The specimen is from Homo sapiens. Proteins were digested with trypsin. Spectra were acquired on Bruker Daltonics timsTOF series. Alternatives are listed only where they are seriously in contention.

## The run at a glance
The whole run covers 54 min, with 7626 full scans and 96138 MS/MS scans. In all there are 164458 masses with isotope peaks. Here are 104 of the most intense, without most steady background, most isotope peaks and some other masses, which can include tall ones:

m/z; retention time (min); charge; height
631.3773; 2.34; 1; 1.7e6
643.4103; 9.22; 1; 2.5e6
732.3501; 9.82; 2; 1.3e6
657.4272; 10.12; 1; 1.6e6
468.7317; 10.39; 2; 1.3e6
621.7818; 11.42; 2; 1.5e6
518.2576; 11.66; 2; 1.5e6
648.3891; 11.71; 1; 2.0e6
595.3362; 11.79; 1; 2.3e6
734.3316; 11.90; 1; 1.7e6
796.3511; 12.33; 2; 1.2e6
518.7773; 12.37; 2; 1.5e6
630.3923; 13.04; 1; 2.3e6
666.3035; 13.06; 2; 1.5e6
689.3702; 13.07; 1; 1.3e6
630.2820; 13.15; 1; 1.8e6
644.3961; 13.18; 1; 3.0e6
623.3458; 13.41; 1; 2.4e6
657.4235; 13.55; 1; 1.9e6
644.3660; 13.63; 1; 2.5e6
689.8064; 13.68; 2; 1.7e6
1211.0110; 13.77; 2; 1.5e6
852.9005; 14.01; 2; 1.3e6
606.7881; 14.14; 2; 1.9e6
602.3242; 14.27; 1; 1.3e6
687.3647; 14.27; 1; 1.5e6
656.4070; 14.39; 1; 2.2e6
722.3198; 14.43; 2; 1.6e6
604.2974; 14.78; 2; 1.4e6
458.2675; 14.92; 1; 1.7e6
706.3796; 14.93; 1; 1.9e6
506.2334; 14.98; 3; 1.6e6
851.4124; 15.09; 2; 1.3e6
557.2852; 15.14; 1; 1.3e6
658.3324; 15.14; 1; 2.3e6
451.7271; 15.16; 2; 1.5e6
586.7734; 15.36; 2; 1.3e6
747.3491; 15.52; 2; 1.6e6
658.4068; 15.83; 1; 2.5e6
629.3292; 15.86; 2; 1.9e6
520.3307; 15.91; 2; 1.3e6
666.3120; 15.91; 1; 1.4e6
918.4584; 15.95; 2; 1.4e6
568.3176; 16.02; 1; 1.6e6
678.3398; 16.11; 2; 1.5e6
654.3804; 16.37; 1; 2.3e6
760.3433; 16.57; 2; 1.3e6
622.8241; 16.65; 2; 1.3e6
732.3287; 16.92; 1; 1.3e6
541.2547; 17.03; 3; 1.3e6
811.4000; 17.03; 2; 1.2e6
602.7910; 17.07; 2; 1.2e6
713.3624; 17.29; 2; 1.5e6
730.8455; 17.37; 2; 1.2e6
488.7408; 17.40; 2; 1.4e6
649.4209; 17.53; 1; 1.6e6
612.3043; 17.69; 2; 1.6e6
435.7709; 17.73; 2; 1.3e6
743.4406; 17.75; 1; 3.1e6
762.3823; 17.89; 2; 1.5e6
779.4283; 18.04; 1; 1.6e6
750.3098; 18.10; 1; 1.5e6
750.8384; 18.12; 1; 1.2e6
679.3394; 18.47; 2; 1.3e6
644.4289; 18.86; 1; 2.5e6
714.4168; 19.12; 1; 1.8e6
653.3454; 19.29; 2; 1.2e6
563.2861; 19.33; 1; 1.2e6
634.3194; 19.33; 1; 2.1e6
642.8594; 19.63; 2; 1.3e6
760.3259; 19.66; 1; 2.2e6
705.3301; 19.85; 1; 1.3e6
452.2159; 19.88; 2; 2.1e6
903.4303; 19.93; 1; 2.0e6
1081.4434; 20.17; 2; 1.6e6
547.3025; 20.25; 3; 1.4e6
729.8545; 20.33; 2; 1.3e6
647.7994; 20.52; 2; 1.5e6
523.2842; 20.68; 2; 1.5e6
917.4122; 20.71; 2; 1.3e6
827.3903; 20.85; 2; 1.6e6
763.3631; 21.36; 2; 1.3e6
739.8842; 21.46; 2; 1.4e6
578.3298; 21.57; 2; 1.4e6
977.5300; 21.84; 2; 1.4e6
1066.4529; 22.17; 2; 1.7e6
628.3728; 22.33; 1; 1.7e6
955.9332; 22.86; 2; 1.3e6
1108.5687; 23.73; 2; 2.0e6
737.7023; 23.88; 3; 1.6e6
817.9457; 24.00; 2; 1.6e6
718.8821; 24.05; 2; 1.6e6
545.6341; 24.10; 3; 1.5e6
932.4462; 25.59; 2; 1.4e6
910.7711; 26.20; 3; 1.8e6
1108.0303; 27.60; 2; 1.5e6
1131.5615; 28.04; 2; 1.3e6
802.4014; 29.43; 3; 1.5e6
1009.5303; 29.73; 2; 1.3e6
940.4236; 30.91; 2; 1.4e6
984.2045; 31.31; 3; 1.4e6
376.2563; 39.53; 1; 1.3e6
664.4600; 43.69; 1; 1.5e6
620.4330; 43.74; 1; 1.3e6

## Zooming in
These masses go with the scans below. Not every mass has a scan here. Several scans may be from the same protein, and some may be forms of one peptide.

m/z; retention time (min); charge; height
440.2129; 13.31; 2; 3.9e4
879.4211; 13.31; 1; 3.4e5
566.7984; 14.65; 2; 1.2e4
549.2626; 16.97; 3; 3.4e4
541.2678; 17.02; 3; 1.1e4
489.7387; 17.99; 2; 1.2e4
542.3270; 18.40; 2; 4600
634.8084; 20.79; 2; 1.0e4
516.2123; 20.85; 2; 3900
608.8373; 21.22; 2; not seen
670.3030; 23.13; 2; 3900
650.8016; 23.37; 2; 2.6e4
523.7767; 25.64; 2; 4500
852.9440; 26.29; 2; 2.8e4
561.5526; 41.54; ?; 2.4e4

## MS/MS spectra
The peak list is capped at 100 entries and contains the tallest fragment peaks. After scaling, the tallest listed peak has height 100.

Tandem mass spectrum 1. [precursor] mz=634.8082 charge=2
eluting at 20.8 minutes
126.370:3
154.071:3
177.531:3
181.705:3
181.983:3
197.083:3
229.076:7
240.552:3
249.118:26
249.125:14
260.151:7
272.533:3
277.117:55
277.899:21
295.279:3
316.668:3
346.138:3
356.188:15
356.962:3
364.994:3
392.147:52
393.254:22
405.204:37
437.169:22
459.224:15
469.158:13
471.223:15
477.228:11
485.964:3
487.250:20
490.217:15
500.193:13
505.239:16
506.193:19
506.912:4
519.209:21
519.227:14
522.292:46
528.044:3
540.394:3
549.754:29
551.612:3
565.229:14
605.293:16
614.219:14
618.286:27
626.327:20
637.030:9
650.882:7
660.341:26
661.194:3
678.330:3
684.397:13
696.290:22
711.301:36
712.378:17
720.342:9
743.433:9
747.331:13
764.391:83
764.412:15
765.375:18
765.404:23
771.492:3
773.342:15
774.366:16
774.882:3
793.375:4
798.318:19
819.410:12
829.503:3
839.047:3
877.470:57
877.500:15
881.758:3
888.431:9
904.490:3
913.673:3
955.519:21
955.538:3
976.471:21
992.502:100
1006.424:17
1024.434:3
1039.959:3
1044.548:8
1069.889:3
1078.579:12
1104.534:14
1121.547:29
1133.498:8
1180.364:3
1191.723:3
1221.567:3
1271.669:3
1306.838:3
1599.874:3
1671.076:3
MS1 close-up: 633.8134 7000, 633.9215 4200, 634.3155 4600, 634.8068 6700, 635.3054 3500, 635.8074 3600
Suggested sequence: FEDINQEFVK [near certain, 99%]
Protein: Uveal autoantigen with coiled-coil domains and ankyrin repeats (UACA, Q9BZF9)
Fragment matches: y8 992.502, y6 764.391, y7 877.470, b2 277.117, b3 392.147, y4 522.292, y9 1121.547, y3 393.254, b8-17 1006.424, int. DINQ 471.223, a2 249.125, y9-17 1104.534, b6 747.331, y5-18^2+ 316.668

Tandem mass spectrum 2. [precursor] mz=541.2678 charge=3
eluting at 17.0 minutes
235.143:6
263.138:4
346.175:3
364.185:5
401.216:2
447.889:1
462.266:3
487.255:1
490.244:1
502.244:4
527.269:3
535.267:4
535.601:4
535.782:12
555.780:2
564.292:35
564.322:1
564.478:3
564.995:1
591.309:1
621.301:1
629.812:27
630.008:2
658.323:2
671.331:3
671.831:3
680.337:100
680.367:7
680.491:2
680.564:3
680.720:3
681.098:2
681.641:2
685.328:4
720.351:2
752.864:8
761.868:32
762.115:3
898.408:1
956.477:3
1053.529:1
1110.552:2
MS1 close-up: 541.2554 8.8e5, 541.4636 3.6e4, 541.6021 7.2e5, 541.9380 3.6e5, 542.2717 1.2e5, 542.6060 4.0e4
Suggested sequence: VYTMGPPREELSSR [near certain, 99%]
Fragment matches: y12^2+ 680.337, y10^2+ 564.292, y13^2+ 761.868, y11^2+ 629.812, y9^2+ 535.782, y13-18^2+ 752.864, a2 235.143, b3 364.185, precursor-18^3+ isotope 535.601, b2 263.138, precursor-18^3+ 535.267, y9-17^2+ 527.269, b12-18^2+ 671.831, y12-18^2+ 671.331, y8-17 956.477, y4 462.266, b3-18 346.175, y10-17^2+ 555.780, y10-17 1110.552, y6 720.351, y5 591.309, y11-17^2+ 621.301, y9-17 1053.529, y8^2+ 487.255

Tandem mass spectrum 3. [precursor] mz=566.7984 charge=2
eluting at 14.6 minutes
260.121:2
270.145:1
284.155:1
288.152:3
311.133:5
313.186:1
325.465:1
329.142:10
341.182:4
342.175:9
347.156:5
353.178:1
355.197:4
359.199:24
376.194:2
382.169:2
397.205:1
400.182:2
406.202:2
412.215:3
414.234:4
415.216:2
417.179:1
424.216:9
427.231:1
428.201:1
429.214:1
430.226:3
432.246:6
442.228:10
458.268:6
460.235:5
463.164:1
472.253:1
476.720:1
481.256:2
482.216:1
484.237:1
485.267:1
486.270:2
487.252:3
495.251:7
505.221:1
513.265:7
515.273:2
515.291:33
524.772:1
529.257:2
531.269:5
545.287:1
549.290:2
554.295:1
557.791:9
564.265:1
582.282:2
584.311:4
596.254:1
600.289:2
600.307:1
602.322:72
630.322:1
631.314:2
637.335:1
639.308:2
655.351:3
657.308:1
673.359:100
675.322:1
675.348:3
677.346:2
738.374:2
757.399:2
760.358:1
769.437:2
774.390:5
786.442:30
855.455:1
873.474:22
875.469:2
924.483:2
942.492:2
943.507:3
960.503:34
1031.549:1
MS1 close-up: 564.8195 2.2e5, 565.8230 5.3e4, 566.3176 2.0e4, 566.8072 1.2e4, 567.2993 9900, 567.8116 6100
Suggested sequence: TASSLASGVPSR [near certain, 99%]
Fragment matches: y7 673.359, y6 602.322, y10 960.503, y5 515.291, y8 786.442, y3 359.199, y9 873.474, b4-18 329.142, b5-18 442.228, y3-17 342.175, precursor-18^2+ 557.791, b6-18 513.265, y4 458.268, b5 460.235, b6 531.269, b4 347.156, b9 774.390, y6-18 584.311, int. SSL 288.152, y7-18 655.351, y10-18 942.492, b3 260.121, b8-18 657.308, b8 675.322, int. SSL-18 270.145, y11 1031.549, b7-18 600.307, y9-18 855.455

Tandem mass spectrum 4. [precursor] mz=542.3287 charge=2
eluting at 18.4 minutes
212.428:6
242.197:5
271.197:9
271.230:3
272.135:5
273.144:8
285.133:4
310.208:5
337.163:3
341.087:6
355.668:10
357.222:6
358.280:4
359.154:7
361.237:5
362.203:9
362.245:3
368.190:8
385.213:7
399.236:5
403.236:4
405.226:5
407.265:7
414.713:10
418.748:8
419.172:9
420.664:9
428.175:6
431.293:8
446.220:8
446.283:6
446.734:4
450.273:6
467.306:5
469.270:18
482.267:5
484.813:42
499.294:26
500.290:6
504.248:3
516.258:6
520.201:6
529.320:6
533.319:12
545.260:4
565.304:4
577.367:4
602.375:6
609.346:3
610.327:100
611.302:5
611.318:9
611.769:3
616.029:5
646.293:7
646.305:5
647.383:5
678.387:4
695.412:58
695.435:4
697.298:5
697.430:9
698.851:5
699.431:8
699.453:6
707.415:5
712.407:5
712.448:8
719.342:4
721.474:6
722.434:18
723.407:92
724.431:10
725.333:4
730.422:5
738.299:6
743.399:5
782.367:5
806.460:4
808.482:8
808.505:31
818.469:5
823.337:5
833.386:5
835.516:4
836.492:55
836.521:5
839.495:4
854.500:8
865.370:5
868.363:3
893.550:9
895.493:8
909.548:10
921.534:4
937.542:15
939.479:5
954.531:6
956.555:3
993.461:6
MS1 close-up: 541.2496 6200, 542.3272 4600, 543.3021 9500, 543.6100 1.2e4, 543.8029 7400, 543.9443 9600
Suggested sequence: DRIPQILTK [near certain, 99%]
Protein: Damage-control phosphatase ARMT1 (ARMT1, Q9H993)
Fragment matches: b5 610.327, b6 723.407, a6 695.412, b7 836.492, y8^2+ 484.813, b8^2+ 469.270, b8 937.542, precursor-18^2+ 533.319, a8 909.548, b6^2+ 362.203, b3-17 368.190, y6 699.431, b7^2+ 418.748, b3 385.213, y5 602.375, a3 357.222, b2 272.135, y3 361.237, b7-18 818.469, b4 482.267

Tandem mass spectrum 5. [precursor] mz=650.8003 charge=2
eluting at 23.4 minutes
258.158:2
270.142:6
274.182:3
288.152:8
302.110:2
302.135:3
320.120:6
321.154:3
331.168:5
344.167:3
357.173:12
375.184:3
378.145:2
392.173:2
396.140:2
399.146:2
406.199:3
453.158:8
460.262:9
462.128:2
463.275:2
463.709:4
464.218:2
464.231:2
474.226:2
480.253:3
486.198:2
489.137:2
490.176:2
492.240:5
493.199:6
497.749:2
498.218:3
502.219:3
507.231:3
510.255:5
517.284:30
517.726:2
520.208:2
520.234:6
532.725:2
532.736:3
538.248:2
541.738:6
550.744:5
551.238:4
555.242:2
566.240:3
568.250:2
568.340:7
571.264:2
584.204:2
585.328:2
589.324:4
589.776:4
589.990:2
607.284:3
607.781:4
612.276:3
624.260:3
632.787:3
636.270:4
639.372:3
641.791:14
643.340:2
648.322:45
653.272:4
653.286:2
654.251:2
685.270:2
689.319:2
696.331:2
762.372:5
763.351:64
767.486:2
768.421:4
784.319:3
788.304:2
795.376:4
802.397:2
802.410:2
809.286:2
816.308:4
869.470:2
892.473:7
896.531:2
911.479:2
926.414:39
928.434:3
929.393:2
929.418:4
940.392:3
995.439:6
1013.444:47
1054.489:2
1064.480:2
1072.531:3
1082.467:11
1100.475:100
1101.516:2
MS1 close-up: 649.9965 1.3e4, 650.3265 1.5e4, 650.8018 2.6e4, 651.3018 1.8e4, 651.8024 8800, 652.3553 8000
Suggested sequence: SLSSYDMGWVR [near certain, 99%]
Fragment matches: y9 1100.475, y6 763.351, y8 1013.444, y5 648.322, y7 926.414, y4 517.284, precursor-18^2+ 641.791, b4-18 357.173, y9-18 1082.467, y3 460.262, b3 288.152, int. SSYD 453.158, b3-18 270.142, y8-18 995.439, y9-18^2+ 541.738, b5-18 520.234, a5 510.255, y9^2+ 550.744, y10^2+ isotope 607.781, b6 653.272, y7^2+ 463.709, y10^2+ 607.284, y2 274.182, b4 375.184, y8-18^2+ 498.218, b7 784.319, y8^2+ 507.231, int. DMGW 490.176, b5 538.248

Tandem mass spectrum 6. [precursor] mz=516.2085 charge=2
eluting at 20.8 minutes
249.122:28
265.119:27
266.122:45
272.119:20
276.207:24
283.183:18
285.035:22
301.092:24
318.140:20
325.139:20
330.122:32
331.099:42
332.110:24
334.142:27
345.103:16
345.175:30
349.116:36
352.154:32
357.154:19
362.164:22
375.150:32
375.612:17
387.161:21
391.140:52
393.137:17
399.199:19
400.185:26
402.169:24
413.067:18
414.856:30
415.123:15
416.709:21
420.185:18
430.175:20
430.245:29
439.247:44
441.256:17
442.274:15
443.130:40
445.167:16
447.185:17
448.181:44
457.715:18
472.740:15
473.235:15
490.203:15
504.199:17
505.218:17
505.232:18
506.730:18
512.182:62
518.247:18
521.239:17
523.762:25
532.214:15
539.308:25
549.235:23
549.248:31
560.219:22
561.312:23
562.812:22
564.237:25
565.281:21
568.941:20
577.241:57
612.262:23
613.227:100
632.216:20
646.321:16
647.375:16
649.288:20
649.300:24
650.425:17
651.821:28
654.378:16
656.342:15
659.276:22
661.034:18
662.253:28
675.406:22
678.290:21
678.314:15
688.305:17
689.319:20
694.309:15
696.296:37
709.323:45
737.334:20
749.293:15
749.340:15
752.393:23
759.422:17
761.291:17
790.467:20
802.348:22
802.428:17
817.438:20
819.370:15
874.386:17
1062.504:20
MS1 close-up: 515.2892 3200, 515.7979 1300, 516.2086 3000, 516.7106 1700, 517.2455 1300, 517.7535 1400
Suggested sequence: GDVFTC[Carbamidomethyl]SVM[Oxidation] [likely, 70%] / another sequence or form [long shot, 30%]
Fragment matches: y5 613.227, y4 512.182, y4-64 448.181, y6-64 696.296, y3 352.154, b6-18 662.253, y2 265.119, y3-18 334.142, b3 272.119, b7-18 749.293

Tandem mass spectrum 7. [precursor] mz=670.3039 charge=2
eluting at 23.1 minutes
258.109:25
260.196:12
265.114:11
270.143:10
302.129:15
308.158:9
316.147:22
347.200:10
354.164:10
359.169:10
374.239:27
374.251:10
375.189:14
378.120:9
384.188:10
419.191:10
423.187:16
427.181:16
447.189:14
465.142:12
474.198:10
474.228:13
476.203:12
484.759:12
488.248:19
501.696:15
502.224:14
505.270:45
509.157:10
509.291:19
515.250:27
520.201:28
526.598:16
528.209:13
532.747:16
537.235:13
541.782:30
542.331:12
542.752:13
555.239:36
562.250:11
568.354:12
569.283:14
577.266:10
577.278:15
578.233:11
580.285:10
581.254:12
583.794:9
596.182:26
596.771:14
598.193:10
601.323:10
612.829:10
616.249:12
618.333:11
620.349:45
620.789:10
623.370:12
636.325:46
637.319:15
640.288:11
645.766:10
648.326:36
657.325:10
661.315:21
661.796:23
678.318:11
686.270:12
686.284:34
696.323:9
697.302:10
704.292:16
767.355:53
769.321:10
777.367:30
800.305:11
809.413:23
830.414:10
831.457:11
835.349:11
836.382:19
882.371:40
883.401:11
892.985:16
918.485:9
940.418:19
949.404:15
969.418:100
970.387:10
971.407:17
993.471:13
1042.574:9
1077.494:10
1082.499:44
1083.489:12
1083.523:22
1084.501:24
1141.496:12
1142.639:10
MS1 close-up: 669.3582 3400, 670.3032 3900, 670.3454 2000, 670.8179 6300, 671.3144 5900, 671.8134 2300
Suggested sequence: EQLSDMMMINK [near certain, 98%]
Protein: Ras GTPase-activating-like protein IQGAP1 (IQGAP1, P46940)
Fragment matches: y8 969.418, y6 767.355, y5 636.325, y4 505.270, y9 1082.499, y7 882.371, b5-18 555.239, b6-18 686.284, y3 374.239, b2 258.109, precursor-17^2+ 661.796, y4-17 488.248, y9-18^2+ 532.747, b6 704.292, y10-18^2+ 596.771, int. LSDM 447.189, y8-18^2+ 476.203, b3-17 354.164, y6^2+ 384.188, int. DMMM 509.157

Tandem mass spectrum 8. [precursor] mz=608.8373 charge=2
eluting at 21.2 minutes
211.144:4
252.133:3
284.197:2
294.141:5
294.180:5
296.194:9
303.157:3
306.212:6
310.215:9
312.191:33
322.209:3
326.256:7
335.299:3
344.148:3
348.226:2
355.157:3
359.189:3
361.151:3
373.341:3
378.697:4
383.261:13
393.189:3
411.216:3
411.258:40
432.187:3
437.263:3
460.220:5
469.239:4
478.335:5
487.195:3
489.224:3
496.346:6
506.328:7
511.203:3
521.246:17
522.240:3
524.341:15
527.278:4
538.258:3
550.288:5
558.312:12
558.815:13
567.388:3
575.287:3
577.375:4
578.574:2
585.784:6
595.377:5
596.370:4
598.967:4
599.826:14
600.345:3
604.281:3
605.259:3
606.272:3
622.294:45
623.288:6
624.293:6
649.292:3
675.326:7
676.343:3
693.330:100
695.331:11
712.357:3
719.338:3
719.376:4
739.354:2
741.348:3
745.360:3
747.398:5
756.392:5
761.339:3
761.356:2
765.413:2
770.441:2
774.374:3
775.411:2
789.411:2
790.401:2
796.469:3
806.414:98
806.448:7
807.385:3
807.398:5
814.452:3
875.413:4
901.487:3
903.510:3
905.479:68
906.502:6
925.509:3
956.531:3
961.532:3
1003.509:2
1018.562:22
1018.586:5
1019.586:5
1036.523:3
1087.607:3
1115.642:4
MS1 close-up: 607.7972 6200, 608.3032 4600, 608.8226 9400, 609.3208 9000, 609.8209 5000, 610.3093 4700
Suggested sequence: TPLVLATQMSR [near certain, 99%]
Protein: Uveal autoantigen with coiled-coil domains and ankyrin repeats (UACA, Q9BZF9)
Fragment matches: y6 693.330, y7 806.414, y8 905.479, y5 622.294, b4 411.258, b3 312.191, y9 1018.562, y4 521.246, b5 524.341, precursor-18^2+ 599.826, a4 383.261, y10^2+ isotope 558.815, y10^2+ 558.312, b5-18 506.328, y6-18 675.326, a5 496.346, b3-18 294.180, b6 595.377, int. PL 211.144, y3 393.189, y5-18 604.281, int. TQM 361.151, int. ATQM 432.187, a3 284.197

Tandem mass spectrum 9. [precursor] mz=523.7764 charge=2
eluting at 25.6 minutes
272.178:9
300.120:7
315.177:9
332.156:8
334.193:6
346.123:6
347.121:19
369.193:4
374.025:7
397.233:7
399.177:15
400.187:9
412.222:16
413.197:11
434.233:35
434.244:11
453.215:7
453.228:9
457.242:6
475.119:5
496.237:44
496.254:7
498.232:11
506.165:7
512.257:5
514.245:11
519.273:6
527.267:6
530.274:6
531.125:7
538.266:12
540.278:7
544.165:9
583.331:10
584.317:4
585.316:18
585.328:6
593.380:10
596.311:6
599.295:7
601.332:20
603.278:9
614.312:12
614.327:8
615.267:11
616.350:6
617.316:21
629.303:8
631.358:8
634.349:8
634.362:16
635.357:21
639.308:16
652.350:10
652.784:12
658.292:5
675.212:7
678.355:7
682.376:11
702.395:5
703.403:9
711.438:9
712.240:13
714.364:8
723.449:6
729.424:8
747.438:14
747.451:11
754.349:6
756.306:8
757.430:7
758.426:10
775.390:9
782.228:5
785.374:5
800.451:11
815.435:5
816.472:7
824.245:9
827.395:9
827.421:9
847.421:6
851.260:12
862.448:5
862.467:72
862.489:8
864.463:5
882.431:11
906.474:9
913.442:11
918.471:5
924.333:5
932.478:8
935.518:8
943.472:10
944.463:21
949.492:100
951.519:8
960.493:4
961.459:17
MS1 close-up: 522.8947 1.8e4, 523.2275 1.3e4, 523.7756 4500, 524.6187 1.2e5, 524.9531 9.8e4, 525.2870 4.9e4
Suggested sequence: PSDITVTWK [near certain, 99%]
Fragment matches: y8 949.492, y7 862.467, b5-18 496.237, y5 634.362, y6 747.438, y3 434.244, b8-18 882.431, b4 413.197, b5 514.245, y6-18 729.424, y8-17 932.478, b7 714.364, b3 300.120, y5-18 616.350

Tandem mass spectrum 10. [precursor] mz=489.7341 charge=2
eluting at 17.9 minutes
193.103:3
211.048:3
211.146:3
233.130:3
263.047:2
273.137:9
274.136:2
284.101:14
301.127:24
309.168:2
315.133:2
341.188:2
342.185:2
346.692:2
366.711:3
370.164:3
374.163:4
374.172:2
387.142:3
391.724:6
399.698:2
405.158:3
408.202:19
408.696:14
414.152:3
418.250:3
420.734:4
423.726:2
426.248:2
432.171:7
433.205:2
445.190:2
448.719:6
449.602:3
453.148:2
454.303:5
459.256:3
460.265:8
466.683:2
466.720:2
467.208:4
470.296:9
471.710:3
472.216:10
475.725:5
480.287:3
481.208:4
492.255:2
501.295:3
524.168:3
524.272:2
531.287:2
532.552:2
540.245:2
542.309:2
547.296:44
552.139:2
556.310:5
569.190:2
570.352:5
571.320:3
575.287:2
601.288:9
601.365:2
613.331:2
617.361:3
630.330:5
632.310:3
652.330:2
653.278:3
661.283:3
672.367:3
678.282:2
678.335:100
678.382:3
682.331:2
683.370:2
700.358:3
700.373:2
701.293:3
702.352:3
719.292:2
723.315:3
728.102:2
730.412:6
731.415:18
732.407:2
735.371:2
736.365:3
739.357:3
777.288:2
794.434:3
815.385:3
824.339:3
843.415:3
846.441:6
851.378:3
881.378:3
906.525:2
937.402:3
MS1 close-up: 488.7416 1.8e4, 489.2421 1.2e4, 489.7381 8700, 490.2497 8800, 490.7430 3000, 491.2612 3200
Suggested sequence: YHMQMLR [toss-up, 50%] / another sequence or form [toss-up, 50%]
Protein: Voltage-gated inwardly rectifying potassium channel KCNH7 (KCNH7, Q9NS40), if the peptide is right
Fragment matches: y5 678.335, y4 547.296, b2 301.127, y6^2+ 408.202, a2 273.137, b3 432.171, y6 815.385, b3-18 414.152

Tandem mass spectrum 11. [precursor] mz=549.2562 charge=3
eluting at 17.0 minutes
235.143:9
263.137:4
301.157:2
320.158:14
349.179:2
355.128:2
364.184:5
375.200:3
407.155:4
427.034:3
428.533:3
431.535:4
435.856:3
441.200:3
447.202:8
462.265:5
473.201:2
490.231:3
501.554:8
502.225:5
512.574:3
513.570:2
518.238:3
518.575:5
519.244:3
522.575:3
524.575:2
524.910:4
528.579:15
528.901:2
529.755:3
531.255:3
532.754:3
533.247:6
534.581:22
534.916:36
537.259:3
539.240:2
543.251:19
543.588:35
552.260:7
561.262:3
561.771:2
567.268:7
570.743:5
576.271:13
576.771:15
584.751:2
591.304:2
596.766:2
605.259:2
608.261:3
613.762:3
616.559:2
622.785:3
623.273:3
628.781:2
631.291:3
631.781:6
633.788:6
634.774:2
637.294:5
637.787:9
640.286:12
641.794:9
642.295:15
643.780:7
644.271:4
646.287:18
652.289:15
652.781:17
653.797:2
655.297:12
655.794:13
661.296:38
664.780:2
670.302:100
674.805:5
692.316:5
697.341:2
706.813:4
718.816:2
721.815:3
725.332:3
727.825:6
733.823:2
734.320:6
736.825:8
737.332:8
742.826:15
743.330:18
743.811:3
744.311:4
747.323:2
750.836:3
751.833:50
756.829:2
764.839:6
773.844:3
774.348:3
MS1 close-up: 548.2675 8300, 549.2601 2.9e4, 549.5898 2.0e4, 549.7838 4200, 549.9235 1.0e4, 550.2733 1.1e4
Against scan 2, the neutral mass is about 23.97 Da heavier. Shared peaks include that scan's b2, b3, y4 and y5. Moved by the same mass, divided by the ion's charge: scan 2's y6 to 744.311, y10^2+ to 576.271, y11^2+ to 641.794, y12^2+ to 692.316, y13^2+ to 773.844.
Suggested sequence: VYTMGPPREELSSR + an aluminium ion in place of three protons (+23.958 Da) (site open) [likely, 70%] / another sequence or form [long shot, 30%]
Fragment matches: precursor-17^3+ 543.588, precursor-18^3+ 543.251, y10^2+ isotope 576.771, y10^2+ 576.271, b11-18^2+ 640.286, y11^2+ 641.794, a2 235.143, y10-18^2+ 567.268, b13-17^2+ 727.825, y13-18^2+ 764.839, y4 462.265, y12^2+ 692.316, b3 364.184, y6 744.311, b2 263.137, b6-18 631.291, y13^2+ isotope 774.348, y13^2+ 773.844, y8-18^2+ 490.231, y3 349.179, y9-17^2+ 539.240, y5 591.304

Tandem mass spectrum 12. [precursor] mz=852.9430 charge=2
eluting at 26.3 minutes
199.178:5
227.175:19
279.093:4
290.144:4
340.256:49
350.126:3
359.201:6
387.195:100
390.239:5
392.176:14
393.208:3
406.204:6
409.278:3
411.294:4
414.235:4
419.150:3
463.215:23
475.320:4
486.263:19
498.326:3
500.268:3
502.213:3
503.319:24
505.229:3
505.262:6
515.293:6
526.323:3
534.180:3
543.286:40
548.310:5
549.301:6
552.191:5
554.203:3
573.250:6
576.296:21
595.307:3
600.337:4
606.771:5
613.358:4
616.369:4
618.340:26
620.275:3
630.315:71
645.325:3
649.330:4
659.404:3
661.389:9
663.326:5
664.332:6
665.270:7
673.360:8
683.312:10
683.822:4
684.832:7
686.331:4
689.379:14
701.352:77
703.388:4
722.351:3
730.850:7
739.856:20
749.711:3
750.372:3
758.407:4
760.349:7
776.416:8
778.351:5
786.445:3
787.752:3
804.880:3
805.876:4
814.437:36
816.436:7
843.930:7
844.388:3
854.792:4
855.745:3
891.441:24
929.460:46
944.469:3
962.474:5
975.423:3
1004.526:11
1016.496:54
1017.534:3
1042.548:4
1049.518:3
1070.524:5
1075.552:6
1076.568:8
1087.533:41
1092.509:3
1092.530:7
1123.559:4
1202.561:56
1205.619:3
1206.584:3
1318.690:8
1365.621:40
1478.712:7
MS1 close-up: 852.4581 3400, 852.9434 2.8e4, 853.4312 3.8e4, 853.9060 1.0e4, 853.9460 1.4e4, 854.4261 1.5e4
Suggested sequence: LLIYGASN[Deamidated]LEDGVPSR [long shot, 25%] / another sequence or form [likely, 75%]
Fragment matches: y6 630.315, y12 1202.561, b3 340.256, y13 1365.621, b4 503.319, y14^2+ 739.856, b2 227.175, y13^2+ 683.312, y14 1478.712, precursor-18^2+ 843.930, y14-18^2+ 730.850, y3 359.201, b10 1075.552, y5 515.293, int. LIY 390.239, a2 199.178, b6-18 613.358

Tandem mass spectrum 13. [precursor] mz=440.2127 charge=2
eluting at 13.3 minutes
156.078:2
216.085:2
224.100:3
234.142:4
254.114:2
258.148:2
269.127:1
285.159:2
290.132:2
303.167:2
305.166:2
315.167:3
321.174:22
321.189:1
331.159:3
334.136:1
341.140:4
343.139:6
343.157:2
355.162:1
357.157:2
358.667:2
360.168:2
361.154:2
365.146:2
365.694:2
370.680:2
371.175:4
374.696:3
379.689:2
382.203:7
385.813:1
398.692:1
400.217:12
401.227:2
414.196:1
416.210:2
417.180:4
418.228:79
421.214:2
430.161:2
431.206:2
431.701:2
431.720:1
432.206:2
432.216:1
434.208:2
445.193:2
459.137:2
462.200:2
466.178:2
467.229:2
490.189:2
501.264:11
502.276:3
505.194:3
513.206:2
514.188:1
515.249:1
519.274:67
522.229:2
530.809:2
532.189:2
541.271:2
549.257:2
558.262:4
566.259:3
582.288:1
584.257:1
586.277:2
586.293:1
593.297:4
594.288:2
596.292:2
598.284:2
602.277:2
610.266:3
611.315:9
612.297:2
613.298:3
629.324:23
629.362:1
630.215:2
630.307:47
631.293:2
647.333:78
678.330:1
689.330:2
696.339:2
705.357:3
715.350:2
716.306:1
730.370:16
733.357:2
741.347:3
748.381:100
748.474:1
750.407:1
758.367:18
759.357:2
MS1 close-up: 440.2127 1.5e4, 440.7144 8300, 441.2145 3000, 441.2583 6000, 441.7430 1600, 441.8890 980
Suggested sequence: MTQTPSSK [near certain, 99%]
Fragment matches: y7 748.381, y4 418.228, y6 647.333, y5 519.274, y6-17 630.307, y6-18 629.324, y3 321.174, y7-18 730.370, y4-18 400.217, y5-18 501.264, b3-18 343.139, y2 234.142, y6-18^2+ 315.167, y7^2+ 374.696, int. TQT 331.159, precursor-18^2+ 431.206, y3-18 303.167, b3 361.154, b4 462.200, a4 434.208, y7-18^2+ 365.694, precursor-17^2+ 431.701, int. QTPS 414.196

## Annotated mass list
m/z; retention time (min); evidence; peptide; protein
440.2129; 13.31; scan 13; MTQTPSSK; -
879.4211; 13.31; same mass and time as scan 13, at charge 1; MTQTPSSK; -
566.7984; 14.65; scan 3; TASSLASGVPSR; -
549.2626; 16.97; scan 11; VYTMGPPREELSSR with an aluminium ion in place of three protons (+23.958 Da) (unlocalised) (uncertain); -
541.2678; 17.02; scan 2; VYTMGPPREELSSR; -
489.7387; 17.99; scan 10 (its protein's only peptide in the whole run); YHMQMLR (uncertain); KCNH7, if the peptide is right (rests on one peptide)
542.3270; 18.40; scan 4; DRIPQILTK; ARMT1
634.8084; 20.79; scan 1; FEDINQEFVK; UACA
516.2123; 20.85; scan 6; GDVFTC[Carbamidomethyl]SVM[Oxidation] (uncertain); -
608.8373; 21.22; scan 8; TPLVLATQMSR; UACA
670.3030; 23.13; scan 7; EQLSDMMMINK; IQGAP1
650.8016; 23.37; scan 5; SLSSYDMGWVR; -
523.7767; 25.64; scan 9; PSDITVTWK; -
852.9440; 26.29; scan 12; LLIYGASN[Deamidated]LEDGVPSR (only a guess); -
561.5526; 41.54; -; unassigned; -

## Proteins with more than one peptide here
- Scans 1 and 8: 2 peptides of Uveal autoantigen with coiled-coil domains and ankyrin repeats (UACA, Q9BZF9). These scans cover residues 169-179 and 890-899 of its 1416 residues.